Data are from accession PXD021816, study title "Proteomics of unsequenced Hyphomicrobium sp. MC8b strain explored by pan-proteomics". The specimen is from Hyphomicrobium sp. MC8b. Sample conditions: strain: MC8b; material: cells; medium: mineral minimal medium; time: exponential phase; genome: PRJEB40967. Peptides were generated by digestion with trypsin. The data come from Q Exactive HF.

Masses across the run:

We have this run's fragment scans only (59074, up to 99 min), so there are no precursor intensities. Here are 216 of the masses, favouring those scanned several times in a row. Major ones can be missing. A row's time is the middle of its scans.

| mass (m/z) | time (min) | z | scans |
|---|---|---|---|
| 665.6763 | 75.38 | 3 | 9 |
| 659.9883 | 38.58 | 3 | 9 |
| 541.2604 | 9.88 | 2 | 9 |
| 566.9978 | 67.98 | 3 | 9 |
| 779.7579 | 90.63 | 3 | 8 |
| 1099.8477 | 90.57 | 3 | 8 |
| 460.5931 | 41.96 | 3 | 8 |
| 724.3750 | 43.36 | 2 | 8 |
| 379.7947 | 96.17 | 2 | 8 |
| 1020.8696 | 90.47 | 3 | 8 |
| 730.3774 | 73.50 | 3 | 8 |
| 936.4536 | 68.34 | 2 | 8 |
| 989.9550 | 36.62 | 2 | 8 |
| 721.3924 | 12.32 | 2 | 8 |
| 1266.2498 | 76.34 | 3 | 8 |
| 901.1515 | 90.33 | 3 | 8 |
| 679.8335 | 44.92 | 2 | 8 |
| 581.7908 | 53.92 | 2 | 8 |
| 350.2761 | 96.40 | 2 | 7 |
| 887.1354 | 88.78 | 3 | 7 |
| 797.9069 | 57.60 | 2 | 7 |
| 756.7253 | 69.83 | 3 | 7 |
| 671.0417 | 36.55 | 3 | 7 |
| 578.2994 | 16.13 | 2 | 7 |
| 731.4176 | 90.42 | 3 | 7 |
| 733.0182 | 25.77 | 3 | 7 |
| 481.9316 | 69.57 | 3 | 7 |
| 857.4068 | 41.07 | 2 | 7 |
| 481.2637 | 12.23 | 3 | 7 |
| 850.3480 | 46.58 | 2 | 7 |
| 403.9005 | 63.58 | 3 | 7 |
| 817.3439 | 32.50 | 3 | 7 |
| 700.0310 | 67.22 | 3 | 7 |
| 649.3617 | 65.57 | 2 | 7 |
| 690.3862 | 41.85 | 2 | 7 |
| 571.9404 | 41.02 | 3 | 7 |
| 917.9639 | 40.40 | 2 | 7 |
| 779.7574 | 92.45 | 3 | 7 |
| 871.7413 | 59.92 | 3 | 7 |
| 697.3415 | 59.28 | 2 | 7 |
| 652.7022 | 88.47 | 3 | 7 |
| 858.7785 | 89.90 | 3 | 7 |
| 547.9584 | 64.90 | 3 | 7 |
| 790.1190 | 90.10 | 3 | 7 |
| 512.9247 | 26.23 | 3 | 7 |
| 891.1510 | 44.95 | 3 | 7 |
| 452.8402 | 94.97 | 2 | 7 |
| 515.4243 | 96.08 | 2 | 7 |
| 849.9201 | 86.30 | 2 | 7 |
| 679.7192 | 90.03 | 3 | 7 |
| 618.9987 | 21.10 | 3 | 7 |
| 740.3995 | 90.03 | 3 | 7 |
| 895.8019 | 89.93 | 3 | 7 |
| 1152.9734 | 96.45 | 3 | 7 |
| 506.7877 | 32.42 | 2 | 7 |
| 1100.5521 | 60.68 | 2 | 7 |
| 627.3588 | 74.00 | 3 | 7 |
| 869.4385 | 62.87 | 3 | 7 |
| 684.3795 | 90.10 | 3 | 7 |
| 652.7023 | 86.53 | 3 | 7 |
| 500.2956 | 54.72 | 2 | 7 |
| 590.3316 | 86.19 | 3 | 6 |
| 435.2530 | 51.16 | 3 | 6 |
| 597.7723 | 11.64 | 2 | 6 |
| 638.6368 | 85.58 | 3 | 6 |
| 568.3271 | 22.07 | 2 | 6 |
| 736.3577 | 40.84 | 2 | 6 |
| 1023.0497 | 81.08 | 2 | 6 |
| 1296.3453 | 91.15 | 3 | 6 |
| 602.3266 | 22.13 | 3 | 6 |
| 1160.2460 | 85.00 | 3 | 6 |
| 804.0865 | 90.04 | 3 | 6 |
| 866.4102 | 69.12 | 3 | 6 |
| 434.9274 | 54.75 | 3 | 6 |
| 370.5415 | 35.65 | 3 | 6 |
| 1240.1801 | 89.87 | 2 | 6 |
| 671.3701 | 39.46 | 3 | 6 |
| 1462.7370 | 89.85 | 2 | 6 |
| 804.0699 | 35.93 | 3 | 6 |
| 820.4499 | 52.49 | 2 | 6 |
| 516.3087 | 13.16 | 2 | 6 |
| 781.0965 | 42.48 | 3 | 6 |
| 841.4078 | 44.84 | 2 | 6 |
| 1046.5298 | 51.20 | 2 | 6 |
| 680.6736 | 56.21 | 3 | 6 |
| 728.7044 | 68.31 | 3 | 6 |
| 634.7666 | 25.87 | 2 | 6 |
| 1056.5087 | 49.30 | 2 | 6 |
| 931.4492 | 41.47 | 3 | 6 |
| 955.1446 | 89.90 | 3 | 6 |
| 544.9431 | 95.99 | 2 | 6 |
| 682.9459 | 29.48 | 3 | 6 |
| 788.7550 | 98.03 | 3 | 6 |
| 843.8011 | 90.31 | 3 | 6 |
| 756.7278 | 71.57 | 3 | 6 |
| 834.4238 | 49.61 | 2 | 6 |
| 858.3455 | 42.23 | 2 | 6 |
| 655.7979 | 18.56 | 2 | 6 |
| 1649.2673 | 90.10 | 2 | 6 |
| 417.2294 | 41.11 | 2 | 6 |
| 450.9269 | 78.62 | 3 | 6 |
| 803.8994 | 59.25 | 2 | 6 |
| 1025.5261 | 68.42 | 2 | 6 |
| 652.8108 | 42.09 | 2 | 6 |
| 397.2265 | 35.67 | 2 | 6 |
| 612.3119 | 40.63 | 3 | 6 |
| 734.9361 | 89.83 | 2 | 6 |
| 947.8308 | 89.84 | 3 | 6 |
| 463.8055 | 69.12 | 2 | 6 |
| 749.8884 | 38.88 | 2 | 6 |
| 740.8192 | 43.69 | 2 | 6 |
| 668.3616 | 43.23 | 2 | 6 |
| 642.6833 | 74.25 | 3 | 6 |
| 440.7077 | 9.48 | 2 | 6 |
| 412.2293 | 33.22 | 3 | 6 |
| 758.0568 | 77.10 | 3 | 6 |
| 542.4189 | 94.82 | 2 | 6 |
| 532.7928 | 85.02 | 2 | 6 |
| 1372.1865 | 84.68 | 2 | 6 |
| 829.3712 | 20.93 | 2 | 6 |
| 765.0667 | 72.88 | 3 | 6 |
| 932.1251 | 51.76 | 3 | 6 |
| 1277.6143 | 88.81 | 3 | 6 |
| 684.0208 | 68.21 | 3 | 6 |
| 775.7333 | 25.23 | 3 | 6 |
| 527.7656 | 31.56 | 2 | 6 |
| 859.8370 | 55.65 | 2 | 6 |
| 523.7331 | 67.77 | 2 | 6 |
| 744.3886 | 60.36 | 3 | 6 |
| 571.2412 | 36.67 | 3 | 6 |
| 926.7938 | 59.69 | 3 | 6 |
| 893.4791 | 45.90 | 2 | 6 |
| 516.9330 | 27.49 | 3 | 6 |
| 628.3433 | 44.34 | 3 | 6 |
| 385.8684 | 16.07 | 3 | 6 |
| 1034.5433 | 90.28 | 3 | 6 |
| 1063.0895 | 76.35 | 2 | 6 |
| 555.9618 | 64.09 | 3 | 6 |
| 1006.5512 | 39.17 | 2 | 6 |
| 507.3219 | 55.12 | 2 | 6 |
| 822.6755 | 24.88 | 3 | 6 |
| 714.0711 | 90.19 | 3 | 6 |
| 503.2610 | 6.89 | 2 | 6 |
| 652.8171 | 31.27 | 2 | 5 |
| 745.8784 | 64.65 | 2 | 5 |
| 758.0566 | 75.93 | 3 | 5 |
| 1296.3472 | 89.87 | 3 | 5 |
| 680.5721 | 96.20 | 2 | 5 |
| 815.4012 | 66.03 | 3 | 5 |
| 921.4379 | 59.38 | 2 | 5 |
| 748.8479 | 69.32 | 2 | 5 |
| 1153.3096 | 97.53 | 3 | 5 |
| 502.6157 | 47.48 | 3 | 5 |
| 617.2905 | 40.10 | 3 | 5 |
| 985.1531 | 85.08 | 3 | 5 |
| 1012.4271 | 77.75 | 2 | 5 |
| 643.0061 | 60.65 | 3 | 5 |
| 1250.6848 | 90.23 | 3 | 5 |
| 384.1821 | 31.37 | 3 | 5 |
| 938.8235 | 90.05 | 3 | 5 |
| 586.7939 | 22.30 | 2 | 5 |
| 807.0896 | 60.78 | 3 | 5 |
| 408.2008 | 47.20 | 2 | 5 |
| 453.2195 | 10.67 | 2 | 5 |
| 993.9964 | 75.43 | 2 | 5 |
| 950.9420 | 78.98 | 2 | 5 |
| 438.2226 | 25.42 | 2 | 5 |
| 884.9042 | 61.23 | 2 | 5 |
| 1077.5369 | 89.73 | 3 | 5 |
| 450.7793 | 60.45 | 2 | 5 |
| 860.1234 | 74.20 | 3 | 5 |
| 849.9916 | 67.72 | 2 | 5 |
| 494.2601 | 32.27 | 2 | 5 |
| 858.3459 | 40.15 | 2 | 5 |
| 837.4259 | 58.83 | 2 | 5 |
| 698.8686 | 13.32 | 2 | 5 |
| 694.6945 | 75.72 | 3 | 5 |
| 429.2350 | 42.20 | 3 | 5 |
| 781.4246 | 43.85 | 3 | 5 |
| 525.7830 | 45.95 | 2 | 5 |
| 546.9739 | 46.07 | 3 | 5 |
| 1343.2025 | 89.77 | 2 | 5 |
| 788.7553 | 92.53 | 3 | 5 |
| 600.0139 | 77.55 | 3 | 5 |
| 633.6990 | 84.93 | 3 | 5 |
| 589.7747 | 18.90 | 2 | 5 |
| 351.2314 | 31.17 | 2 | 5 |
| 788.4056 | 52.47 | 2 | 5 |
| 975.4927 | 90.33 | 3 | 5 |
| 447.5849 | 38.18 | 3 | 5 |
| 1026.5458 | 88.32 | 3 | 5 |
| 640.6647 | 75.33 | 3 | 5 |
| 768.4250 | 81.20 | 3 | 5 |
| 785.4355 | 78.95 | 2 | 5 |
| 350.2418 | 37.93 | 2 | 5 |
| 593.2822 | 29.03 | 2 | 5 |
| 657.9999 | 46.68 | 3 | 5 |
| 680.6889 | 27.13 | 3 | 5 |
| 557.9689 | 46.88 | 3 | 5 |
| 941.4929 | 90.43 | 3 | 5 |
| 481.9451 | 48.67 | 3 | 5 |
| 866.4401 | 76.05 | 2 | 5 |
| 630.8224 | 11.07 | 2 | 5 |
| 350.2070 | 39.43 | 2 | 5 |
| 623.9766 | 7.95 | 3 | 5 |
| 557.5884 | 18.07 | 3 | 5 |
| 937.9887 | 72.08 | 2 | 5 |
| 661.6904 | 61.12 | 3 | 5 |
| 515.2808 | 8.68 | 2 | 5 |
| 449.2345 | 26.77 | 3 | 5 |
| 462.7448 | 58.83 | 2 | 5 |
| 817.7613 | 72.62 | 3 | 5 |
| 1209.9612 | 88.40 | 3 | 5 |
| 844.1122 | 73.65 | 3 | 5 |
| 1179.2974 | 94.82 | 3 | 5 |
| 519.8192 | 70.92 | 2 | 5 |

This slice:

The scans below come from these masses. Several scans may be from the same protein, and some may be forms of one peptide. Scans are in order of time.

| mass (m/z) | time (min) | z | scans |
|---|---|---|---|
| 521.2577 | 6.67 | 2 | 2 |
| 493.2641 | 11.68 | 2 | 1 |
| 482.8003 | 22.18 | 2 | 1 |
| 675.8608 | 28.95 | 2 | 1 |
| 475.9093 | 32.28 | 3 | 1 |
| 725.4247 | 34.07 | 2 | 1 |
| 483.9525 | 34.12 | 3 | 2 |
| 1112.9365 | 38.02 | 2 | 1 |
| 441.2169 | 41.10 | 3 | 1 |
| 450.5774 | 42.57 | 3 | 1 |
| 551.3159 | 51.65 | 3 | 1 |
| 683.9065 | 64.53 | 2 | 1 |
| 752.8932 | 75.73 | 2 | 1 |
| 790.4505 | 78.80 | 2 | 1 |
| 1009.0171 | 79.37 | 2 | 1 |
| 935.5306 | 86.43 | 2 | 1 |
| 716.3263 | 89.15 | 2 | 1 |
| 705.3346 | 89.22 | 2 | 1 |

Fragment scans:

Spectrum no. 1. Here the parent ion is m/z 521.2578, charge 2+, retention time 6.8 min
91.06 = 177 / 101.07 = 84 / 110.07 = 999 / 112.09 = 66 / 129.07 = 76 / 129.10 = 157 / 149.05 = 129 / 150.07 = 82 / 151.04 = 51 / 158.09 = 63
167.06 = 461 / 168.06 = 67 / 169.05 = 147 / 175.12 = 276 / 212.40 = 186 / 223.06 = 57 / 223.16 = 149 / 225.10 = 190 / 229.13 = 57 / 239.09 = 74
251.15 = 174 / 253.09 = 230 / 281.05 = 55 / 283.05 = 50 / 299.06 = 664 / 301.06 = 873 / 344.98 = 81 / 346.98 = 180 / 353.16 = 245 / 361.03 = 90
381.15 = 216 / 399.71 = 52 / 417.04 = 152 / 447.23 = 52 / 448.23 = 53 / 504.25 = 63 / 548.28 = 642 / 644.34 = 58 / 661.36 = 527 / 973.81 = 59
Rank 1: unassigned

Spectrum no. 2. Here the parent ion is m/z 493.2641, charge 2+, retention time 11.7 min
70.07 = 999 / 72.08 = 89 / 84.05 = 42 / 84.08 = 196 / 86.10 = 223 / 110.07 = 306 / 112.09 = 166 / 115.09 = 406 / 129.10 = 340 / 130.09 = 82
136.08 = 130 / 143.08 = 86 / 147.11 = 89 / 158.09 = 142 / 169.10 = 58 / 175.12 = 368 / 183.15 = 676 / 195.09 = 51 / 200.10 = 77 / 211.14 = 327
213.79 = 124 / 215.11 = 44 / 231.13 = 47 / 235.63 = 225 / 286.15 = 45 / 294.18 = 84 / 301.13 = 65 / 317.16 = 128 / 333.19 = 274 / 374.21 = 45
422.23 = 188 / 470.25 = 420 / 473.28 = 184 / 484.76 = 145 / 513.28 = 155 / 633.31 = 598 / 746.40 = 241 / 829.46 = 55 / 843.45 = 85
Rank 1: AAPLYHGTR (99%)
From: Phosphoenolpyruvate carboxykinase (ATP) (pckA, A0A1I7MV68, Hyphomicrobium facile)
Explained peaks: 175.12 y1, 333.19 y3, 470.25 y4, 235.63 y4(2+), 633.31 y5, 317.16 y5(2+), 746.40 y6, 843.45 y7, 422.23 y7(2+), 143.08 b2, 158.09 y1-NH3, 115.09 a2, 169.10 int(AP), 183.15 int(PL-CO), 195.09 int(HG), 211.14 int(PL), 301.13 int(YH), 374.21 int(PLY), 70.07 immonium P, 86.10 immonium L/I, 110.07 immonium H, 112.09 immonium R-NH3, 136.08 immonium Y

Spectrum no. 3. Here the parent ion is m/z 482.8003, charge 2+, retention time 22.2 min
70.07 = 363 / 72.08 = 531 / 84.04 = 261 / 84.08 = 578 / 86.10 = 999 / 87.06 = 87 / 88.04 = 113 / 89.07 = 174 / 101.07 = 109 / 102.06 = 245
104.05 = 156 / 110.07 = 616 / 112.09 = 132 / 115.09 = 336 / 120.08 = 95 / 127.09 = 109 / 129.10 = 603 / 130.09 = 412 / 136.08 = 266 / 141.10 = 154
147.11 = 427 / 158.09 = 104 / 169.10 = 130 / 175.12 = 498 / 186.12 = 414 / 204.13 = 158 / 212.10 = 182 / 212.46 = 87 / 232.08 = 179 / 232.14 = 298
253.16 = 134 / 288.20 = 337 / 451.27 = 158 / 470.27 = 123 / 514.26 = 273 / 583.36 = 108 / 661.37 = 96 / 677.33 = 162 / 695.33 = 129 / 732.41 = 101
Rank 1: LNHVAIAVK (60%)
From: methylmalonyl-CoA epimerase (SAMN04488557_2051, A0A1I7NG25, Hyphomicrobium facile), if the peptide is right
Explained peaks: 147.11 y1, 129.10 y1-H2O, 130.09 y1-NH3, 72.08 immonium V, 84.08 immonium K-NH3, 86.10 immonium L/I, 87.06 immonium N, 110.07 immonium H

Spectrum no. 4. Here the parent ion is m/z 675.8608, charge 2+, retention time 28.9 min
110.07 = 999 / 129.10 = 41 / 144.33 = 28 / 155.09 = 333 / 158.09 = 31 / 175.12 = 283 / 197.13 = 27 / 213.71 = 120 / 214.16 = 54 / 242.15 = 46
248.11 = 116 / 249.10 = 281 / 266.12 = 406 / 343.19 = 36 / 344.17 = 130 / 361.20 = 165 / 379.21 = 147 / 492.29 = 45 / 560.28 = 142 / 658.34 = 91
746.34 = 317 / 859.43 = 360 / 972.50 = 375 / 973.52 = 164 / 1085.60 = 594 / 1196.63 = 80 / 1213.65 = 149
Rank 1: unidentified

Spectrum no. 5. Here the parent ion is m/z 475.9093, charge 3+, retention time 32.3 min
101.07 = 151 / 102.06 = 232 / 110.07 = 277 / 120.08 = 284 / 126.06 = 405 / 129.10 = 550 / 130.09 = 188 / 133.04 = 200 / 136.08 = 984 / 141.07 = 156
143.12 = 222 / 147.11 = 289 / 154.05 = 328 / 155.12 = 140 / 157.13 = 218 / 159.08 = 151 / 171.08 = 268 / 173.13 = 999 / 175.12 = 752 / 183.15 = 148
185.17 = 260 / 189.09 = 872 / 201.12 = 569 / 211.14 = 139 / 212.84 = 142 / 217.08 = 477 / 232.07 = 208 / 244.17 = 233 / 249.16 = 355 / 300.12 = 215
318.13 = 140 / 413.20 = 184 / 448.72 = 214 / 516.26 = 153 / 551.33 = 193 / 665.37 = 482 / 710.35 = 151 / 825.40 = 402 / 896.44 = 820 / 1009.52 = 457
Rank 1: SETVIAC[Carbamidomethyl]NFTKR (99%)
From: Phosphoenolpyruvate carboxykinase (ATP) (pckA, A0A1I7MV68, Hyphomicrobium facile)
Explained peaks: 175.12 y1, 551.33 y4, 665.37 y5, 825.40 y6, 413.20 y6(2+), 896.44 y7, 448.72 y7(2+), 1009.52 y8, 217.08 b2, 318.13 b3, 300.12 b3-H2O, 189.09 a2, 173.13 int(TV-CO), 201.12 int(TV), 232.07 int(AC[Carbamidomethyl]), 102.06 immonium E, 120.08 immonium F, 133.04 immonium C(cam)

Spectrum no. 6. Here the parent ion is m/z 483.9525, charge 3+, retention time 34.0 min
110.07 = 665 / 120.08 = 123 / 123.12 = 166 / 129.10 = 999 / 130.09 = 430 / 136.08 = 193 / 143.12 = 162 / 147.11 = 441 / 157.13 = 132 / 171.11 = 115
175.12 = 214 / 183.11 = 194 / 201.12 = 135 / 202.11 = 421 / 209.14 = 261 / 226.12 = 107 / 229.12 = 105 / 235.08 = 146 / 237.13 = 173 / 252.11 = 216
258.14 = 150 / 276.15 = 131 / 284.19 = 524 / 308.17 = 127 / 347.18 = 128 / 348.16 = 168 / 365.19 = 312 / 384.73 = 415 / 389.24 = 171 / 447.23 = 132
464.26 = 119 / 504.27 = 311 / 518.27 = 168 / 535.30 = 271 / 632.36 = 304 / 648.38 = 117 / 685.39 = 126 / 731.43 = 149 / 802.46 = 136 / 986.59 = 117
Rank 1: LNHVAIAVKDLEK (99%)
From: a variant or close relative of methylmalonyl-CoA epimerase (SAMN04488557_2051, A0A1I7NG25, Hyphomicrobium facile)
Explained peaks: 147.11 y1, 276.15 y2, 389.24 y3, 504.27 y4, 632.36 y5, 731.43 y6, 802.46 y7, 986.59 y9, 365.19 b3, 464.26 b4, 535.30 b5, 648.38 b6, 129.10 y1-H2O, 130.09 y1-NH3, 258.14 y2-H2O, 308.17 y5-NH3(2+), 347.18 b3-H2O, 348.16 b3-NH3, 447.23 b4-NH3, 518.27 b5-NH3, 143.12 int(VA-CO), 171.11 int(VA), 201.12 int(DL-CO), 209.14 int(HV-CO), 229.12 int(DL), 237.13 int(HV), 252.11 int(NH), 110.07 immonium H

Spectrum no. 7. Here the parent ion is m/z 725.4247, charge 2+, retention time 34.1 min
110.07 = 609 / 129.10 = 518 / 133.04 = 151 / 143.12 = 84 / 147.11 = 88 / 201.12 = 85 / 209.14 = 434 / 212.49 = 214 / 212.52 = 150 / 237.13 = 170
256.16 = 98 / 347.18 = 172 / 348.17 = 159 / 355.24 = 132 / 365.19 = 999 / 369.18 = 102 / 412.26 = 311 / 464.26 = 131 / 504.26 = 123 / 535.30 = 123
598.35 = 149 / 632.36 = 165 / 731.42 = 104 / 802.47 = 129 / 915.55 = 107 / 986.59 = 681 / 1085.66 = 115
The same neutral mass as scan 6, at another charge and at about the same time. Recurring here: scan 6's b4, b5, y1, y4, y5, y6, y7 and y9.
Rank 1: LNHVAIAVKDLEK (99%)
From: a variant or close relative of methylmalonyl-CoA epimerase (SAMN04488557_2051, A0A1I7NG25, Hyphomicrobium facile)
Explained peaks: 147.11 y1, 504.26 y4, 632.36 y5, 731.42 y6, 802.47 y7, 915.55 y8, 986.59 y9, 1085.66 y10, 365.19 b3, 464.26 b4, 535.30 b5, 129.10 y1-H2O, 347.18 b3-H2O, 348.17 b3-NH3, 209.14 int(HV-CO), 237.13 int(HV), 256.16 int(AIA), 110.07 immonium H

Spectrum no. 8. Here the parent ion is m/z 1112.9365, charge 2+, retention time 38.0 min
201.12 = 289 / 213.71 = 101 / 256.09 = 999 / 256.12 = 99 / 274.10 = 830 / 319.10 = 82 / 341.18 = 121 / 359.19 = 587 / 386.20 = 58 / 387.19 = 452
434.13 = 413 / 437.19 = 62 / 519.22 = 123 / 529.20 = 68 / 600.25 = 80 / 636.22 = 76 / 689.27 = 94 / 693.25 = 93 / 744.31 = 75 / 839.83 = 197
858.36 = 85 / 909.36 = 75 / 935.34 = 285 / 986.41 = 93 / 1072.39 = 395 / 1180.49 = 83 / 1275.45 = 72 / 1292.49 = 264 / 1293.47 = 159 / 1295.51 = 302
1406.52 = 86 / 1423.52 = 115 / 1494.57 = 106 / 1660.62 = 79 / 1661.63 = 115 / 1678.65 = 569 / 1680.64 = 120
Rank 1: GTDIC[Carbamidomethyl]PSAMGYHNQGHDSYD (99%)
Explained peaks: 636.22 y5, 693.25 y6, 935.34 y8, 1072.39 y9, 1292.49 y11, 1423.52 y12, 1494.57 y13, 1678.65 y15, 839.83 y15(2+), 274.10 b3, 387.19 b4, 1275.45 y11-NH3, 1406.52 y12-NH3, 1660.62 y15-H2O, 1661.63 y15-NH3, 256.09 b3-H2O, 529.20 b5-H2O, 359.19 a4, 437.19 int(HNQG)

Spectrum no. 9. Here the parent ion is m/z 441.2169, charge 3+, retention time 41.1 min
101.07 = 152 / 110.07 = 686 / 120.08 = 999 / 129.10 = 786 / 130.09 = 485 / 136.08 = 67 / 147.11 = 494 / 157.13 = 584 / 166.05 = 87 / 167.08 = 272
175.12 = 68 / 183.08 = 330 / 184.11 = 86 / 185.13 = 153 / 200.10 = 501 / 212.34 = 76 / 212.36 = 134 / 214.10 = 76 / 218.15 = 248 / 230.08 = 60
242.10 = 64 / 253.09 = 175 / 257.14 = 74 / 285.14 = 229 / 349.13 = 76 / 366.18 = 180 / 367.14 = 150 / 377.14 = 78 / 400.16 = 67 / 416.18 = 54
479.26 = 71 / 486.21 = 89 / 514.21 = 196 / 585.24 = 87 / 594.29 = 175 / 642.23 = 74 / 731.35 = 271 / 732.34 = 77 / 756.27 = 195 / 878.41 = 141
Rank 1: LAQMFHDNFAK (99%)
From: Phosphoenolpyruvate carboxykinase (ATP) (pckA, A0A1I7MV68, Hyphomicrobium facile)
Explained peaks: 147.11 y1, 218.15 y2, 479.26 y4, 594.29 y5, 731.35 y6, 366.18 y6(2+), 878.41 y7, 185.13 b2, 129.10 y1-H2O, 130.09 y1-NH3, 157.13 a2, 200.10 int(AQ), 230.08 int(DN), 253.09 int(HD), 257.14 int(FH-CO), 285.14 int(FH), 367.14 int(HDN), 377.14 int(DNF), 400.16 int(FHD), 416.18 int(MFH), 514.21 int(FHDN), 101.07 immonium Q, 110.07 immonium H, 120.08 immonium F

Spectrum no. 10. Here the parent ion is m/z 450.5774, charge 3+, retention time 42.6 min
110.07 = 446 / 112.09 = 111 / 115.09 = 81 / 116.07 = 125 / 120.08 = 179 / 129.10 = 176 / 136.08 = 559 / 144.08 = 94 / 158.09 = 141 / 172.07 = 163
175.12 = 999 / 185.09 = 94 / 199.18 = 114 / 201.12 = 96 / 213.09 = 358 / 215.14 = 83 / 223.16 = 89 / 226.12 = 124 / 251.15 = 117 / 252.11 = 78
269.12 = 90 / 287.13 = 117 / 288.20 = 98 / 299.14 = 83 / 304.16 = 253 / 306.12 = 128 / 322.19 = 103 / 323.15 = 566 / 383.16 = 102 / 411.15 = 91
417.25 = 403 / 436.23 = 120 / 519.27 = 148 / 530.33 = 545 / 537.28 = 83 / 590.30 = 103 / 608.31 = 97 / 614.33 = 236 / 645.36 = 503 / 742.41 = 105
Rank 1: ANHITAPDLLER (99%)
From: UPF0301 protein HYPDE_38028 (HYPDE_38028, N0BAH8, Hyphomicrobium denitrificans)
Explained peaks: 175.12 y1, 304.16 y2, 417.25 y3, 530.33 y4, 645.36 y5, 742.41 y6, 323.15 b3, 436.23 b4, 537.28 b5, 608.31 b6, 287.13 y2-NH3, 306.12 b3-NH3, 519.27 b5-H2O, 590.30 b6-H2O, 158.09 a2, 185.09 int(PD-CO), 213.09 int(PD), 215.14 int(IT), 223.16 int(HI-CO), 251.15 int(HI), 110.07 immonium H, 112.09 immonium R-NH3

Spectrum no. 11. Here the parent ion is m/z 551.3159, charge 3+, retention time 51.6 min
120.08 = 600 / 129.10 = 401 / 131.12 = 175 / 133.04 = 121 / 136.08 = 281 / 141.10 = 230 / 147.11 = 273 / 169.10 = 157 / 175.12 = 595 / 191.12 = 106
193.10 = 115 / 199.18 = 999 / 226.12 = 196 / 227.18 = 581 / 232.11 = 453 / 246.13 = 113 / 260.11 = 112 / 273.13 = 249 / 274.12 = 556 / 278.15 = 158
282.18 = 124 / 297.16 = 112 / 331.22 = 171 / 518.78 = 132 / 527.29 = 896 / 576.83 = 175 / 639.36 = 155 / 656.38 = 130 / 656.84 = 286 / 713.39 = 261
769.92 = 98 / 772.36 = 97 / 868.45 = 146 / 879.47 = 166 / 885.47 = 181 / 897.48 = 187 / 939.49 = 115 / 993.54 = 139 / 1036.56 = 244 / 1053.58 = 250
Rank 1: ILIC[Carbamidomethyl]VPAGATPVERR (99%)
From: Cell shape-determining protein MreB (mreB, A0A1I7N3Y0, Hyphomicrobium facile)
Explained peaks: 175.12 y1, 331.22 y2, 656.38 y5, 1053.58 y10, 527.29 y10(2+), 576.83 y11(2+), 656.84 y12(2+), 713.39 y13(2+), 769.92 y14(2+), 227.18 b2, 639.36 y5-NH3, 868.45 y8-NH3, 939.49 y9-NH3, 1036.56 y10-NH3, 518.78 y10-NH3(2+), 199.18 a2, 141.10 int(PA-CO), 169.10 int(PA), 226.12 int(PAG), 232.11 int(C[Carbamidomethyl]V-CO), 246.13 int(IC[Carbamidomethyl]-CO), 260.11 int(C[Carbamidomethyl]V), 274.12 int(IC[Carbamidomethyl]), 297.16 int(PAGA), 133.04 immonium C(cam)

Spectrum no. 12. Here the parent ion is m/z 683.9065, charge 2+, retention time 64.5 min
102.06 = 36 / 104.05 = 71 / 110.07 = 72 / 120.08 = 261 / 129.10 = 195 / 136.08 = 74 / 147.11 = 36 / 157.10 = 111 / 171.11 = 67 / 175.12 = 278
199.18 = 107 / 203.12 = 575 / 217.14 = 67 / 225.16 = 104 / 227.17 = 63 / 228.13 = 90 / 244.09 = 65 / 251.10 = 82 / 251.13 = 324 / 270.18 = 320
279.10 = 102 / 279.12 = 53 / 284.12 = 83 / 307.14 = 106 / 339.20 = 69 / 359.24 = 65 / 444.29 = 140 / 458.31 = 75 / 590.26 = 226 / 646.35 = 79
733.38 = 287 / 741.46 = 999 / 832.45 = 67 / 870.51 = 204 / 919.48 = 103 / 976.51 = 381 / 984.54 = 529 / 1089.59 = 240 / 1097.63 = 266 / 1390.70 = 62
Rank 1: GVIINEPSVVAIR (99%)
From: Cell shape-determining protein MreB (mreB, A0A1I7N3Y0, Hyphomicrobium facile)
Explained peaks: 175.12 y1, 359.24 y3, 458.31 y4, 741.46 y7, 870.51 y8, 984.54 y9, 1097.63 y10, 157.10 b2, 270.18 b3, 129.10 a2, 171.11 int(VA), 199.18 int(II-CO), 227.17 int(II), 228.13 int(IN), 244.09 int(NE), 102.06 immonium E

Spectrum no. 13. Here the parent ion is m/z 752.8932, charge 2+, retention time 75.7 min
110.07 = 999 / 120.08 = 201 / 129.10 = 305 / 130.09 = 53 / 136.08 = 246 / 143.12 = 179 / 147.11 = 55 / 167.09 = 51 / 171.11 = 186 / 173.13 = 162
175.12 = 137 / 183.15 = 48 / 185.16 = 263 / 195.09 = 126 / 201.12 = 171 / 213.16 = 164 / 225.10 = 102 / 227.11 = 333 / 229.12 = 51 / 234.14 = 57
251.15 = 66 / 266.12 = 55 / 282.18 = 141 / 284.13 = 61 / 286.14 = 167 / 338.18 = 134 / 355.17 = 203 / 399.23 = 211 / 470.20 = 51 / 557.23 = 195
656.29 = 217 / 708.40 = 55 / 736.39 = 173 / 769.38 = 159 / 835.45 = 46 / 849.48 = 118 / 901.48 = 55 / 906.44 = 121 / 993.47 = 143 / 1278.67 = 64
Rank 1: IGIDLSHLVSDAGHA (99%)
From: UPF0301 protein HYPDE_38028 (HYPDE_38028, N0BAH8, Hyphomicrobium denitrificans)
Explained peaks: 227.11 y2, 284.13 y3, 355.17 y4, 470.20 y5, 557.23 y6, 656.29 y7, 769.38 y8, 906.44 y9, 993.47 y10, 171.11 b2, 399.23 b4, 736.39 b7, 849.48 b8, 1278.67 b13, 266.12 y3-H2O, 143.12 a2, 708.40 a7, 167.09 int(GH-CO), 173.13 int(LS-CO), 185.16 int(LV-CO), 195.09 int(GH), 201.12 int(LS), 213.16 int(LV), 225.10 int(SH), 229.12 int(ID), 251.15 int(HL), 286.14 int(GID), 338.18 int(LSH), 110.07 immonium H

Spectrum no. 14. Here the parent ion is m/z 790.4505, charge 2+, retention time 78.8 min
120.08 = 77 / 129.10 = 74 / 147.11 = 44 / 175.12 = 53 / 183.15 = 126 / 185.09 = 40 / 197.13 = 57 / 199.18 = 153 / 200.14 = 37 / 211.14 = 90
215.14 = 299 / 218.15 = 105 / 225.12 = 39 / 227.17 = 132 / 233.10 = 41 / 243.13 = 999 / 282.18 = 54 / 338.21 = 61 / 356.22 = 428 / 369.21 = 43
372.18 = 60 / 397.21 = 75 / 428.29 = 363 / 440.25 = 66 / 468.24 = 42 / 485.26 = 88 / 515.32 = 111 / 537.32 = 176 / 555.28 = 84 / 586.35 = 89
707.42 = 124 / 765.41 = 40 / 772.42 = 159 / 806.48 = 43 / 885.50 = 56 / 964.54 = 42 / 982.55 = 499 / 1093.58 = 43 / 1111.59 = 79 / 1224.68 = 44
Rank 1: IELLEPLGE[Methyl]GSPIAK (55%)
From: methylmalonyl-CoA epimerase (SAMN04488557_2051, A0A1I7NG25, Hyphomicrobium facile), if the peptide is right
Explained peaks: 147.11 y1, 218.15 y2, 428.29 y4, 515.32 y5, 772.42 y8, 885.50 y9, 982.55 y10, 1111.59 y11, 1224.68 y12, 243.13 b2, 356.22 b3, 129.10 y1-H2O, 200.14 y2-H2O, 964.54 y10-H2O, 1093.58 y11-H2O, 225.12 b2-H2O, 338.21 b3-H2O, 215.14 a2, 183.15 int(PL-CO), 185.09 int(SP), 199.18 int(LL-CO), 211.14 int(PL), 227.17 int(LL), 282.18 int(PIA), 369.21 int(SPIA), 397.21 int(EPLG), 468.24 int(PLGE[Methyl]G), 485.26 int(ELLE), 555.28 int(PLGE[Methyl]GS)

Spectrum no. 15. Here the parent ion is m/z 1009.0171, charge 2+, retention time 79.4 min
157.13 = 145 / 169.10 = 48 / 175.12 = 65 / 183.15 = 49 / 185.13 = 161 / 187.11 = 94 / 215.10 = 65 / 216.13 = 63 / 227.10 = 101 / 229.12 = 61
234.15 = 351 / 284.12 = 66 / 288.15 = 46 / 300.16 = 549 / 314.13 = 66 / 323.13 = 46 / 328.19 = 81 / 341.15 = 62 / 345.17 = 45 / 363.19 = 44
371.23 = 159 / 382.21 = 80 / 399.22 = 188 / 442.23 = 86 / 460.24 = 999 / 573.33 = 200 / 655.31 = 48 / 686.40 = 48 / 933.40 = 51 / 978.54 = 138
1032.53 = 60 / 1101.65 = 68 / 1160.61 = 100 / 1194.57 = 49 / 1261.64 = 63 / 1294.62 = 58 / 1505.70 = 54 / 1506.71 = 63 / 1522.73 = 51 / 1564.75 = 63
Rank 1: AIDVIDETGASQMLLP[Oxidation]E[Methyl]GK (40%)
Explained peaks: 460.24 y4, 573.33 y5, 686.40 y6, 1032.53 y9, 1160.61 y11, 1261.64 y12, 1505.70 y14, 185.13 b2, 300.16 b3, 399.22 b4, 187.11 y2-NH3, 442.23 y4-H2O, 157.13 a2, 371.23 a4, 215.10 int(DV), 229.12 int(ID), 314.13 int(P[Oxidation]E[Methyl]G), 328.19 int(IDV), 1506.71 y14+i

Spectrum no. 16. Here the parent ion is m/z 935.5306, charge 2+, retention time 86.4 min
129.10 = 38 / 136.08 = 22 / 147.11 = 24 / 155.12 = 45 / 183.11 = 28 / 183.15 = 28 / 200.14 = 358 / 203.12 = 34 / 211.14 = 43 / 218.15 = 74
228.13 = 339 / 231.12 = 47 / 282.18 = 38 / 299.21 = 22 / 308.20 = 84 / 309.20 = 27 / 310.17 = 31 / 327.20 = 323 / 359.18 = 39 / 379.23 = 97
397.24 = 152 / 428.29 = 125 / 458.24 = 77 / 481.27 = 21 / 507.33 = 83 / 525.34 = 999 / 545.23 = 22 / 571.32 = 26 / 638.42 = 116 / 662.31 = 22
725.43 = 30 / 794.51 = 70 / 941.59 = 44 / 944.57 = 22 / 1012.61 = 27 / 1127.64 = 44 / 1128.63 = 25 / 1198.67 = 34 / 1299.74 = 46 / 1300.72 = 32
Rank 1: NIVMLTADAFGVLPPIAK (99%)
From: Phosphoenolpyruvate carboxykinase (ATP) (pckA, A0A1I7MV68, Hyphomicrobium facile)
Explained peaks: 147.11 y1, 218.15 y2, 428.29 y4, 525.34 y5, 638.42 y6, 794.51 y8, 941.59 y9, 1012.61 y10, 1127.64 y11, 1299.74 y13, 228.13 b2, 327.20 b3, 458.24 b4, 571.32 b5, 129.10 y1-H2O, 310.17 b3-NH3, 200.14 a2, 299.21 a3, 183.15 int(LP-CO), 203.12 int(VM-CO), 211.14 int(LP), 231.12 int(VM), 282.18 int(PIA), 308.20 int(LPP), 379.23 int(PPIA)

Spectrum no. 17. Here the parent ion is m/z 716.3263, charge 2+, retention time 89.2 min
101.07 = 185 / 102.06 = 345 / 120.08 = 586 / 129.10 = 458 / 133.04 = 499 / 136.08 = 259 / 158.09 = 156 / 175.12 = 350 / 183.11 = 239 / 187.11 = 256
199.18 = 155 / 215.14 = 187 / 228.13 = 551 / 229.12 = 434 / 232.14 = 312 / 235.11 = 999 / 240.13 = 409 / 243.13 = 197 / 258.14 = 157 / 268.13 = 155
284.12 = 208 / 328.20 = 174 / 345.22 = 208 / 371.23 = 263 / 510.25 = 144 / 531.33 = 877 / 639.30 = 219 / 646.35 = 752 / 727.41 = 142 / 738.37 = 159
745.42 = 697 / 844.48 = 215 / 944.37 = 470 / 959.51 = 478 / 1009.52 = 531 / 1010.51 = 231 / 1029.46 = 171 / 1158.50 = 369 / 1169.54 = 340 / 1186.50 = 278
Rank 1: DFC[Carbamidomethyl]GTLVELEQV, carrying a sodium ion in place of a proton (+21.982 Da) at an undetermined site (90%)
From: methylmalonyl-CoA epimerase (SAMN04488557_2051, A0A1I7NG25, Hyphomicrobium facile)
Explained peaks: 510.25 y4, 639.30 y5, 738.37 y6, 1009.52 y9, 1169.54 y10, 1186.50 b10, 228.13 y2-H2O, 229.12 y2-NH3, 235.11 a2, 1158.50 a10, 371.23 int(GTLV), 101.07 immonium Q, 102.06 immonium E, 120.08 immonium F, 133.04 immonium C(cam)

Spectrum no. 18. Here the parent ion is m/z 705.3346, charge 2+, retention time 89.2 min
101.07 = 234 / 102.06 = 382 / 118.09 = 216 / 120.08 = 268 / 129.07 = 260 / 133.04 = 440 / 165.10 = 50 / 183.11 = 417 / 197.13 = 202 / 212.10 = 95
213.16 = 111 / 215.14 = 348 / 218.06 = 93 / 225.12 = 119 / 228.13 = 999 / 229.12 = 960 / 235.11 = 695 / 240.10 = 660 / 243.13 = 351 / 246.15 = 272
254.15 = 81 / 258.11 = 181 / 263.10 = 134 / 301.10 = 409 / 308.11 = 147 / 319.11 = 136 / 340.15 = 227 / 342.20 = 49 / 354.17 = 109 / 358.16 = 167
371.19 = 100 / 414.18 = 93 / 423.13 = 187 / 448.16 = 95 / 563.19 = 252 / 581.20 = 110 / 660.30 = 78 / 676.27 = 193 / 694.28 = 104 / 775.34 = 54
Rank 1: DFC[Carbamidomethyl]GTLVELEQV (99%)
From: methylmalonyl-CoA epimerase (SAMN04488557_2051, A0A1I7NG25, Hyphomicrobium facile)
Explained peaks: 118.09 y1, 246.15 y2, 263.10 b2, 423.13 b3, 581.20 b5, 694.28 b6, 228.13 y2-H2O, 229.12 y2-NH3, 358.16 y3-NH3, 563.19 b5-H2O, 676.27 b6-H2O, 775.34 b7-H2O, 235.11 a2, 301.10 int(C[Carbamidomethyl]GT-H2O), 319.11 int(C[Carbamidomethyl]GT), 342.20 int(LVE), 371.19 int(LEQ), 101.07 immonium Q, 102.06 immonium E, 120.08 immonium F, 133.04 immonium C(cam)

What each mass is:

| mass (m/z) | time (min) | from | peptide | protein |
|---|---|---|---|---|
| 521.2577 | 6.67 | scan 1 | not assigned | - |
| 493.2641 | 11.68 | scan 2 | AAPLYHGTR | pckA |
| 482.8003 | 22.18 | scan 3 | LNHVAIAVK (uncertain) | methylmalonyl-CoA epimerase (A0A1I7NG25), if the peptide is right |
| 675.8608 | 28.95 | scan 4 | not assigned | - |
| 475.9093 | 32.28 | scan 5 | SETVIAC[Carbamidomethyl]NFTKR | pckA |
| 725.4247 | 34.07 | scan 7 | LNHVAIAVKDLEK | a variant or close relative of methylmalonyl-CoA epimerase (A0A1I7NG25) |
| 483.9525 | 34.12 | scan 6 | LNHVAIAVKDLEK | a variant or close relative of methylmalonyl-CoA epimerase (A0A1I7NG25) |
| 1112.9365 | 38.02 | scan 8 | GTDIC[Carbamidomethyl]PSAMGYHNQGHDSYD | - |
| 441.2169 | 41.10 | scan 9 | LAQMFHDNFAK | pckA |
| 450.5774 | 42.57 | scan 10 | ANHITAPDLLER | UPF0301 protein HYPDE_38028 (N0BAH8) |
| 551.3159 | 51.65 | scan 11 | ILIC[Carbamidomethyl]VPAGATPVERR | mreB |
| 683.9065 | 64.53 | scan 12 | GVIINEPSVVAIR | mreB |
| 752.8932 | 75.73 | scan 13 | IGIDLSHLVSDAGHA | UPF0301 protein HYPDE_38028 (N0BAH8) |
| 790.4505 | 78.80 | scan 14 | IELLEPLGE[Methyl]GSPIAK (uncertain) | methylmalonyl-CoA epimerase (A0A1I7NG25), if the peptide is right |
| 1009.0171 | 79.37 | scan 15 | AIDVIDETGASQMLLP[Oxidation]E[Methyl]GK (only a guess) | - |
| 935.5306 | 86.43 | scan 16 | NIVMLTADAFGVLPPIAK | pckA |
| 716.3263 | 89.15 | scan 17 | DFC[Carbamidomethyl]GTLVELEQV with a sodium ion in place of a proton (+21.982 Da); the site is not settled | methylmalonyl-CoA epimerase (A0A1I7NG25) |
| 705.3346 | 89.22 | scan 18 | DFC[Carbamidomethyl]GTLVELEQV | methylmalonyl-CoA epimerase (A0A1I7NG25) |

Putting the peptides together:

- Scans 2, 5, 9 and 16: 4 peptides of Phosphoenolpyruvate carboxykinase (ATP) (pckA, A0A1I7MV68, Hyphomicrobium facile). These scans cover residues 167-187, 346-363 and 508-518 of its 541 residues.
- Scans 6, 7, 17 and 18: 2 peptides of methylmalonyl-CoA epimerase (SAMN04488557_2051, A0A1I7NG25, Hyphomicrobium facile) or of its close relatives. Scans 3 and 14 may belong here too.
- Scans 10 and 13: 2 peptides of UPF0301 protein HYPDE_38028 (HYPDE_38028, N0BAH8, Hyphomicrobium denitrificans). These scans cover residues 57-68 and 191-205 of its 205 residues.
- Scans 11 and 12: 2 peptides of Cell shape-determining protein MreB (mreB, A0A1I7N3Y0, Hyphomicrobium facile). These scans cover residues 31-43 and 108-122 of its 346 residues.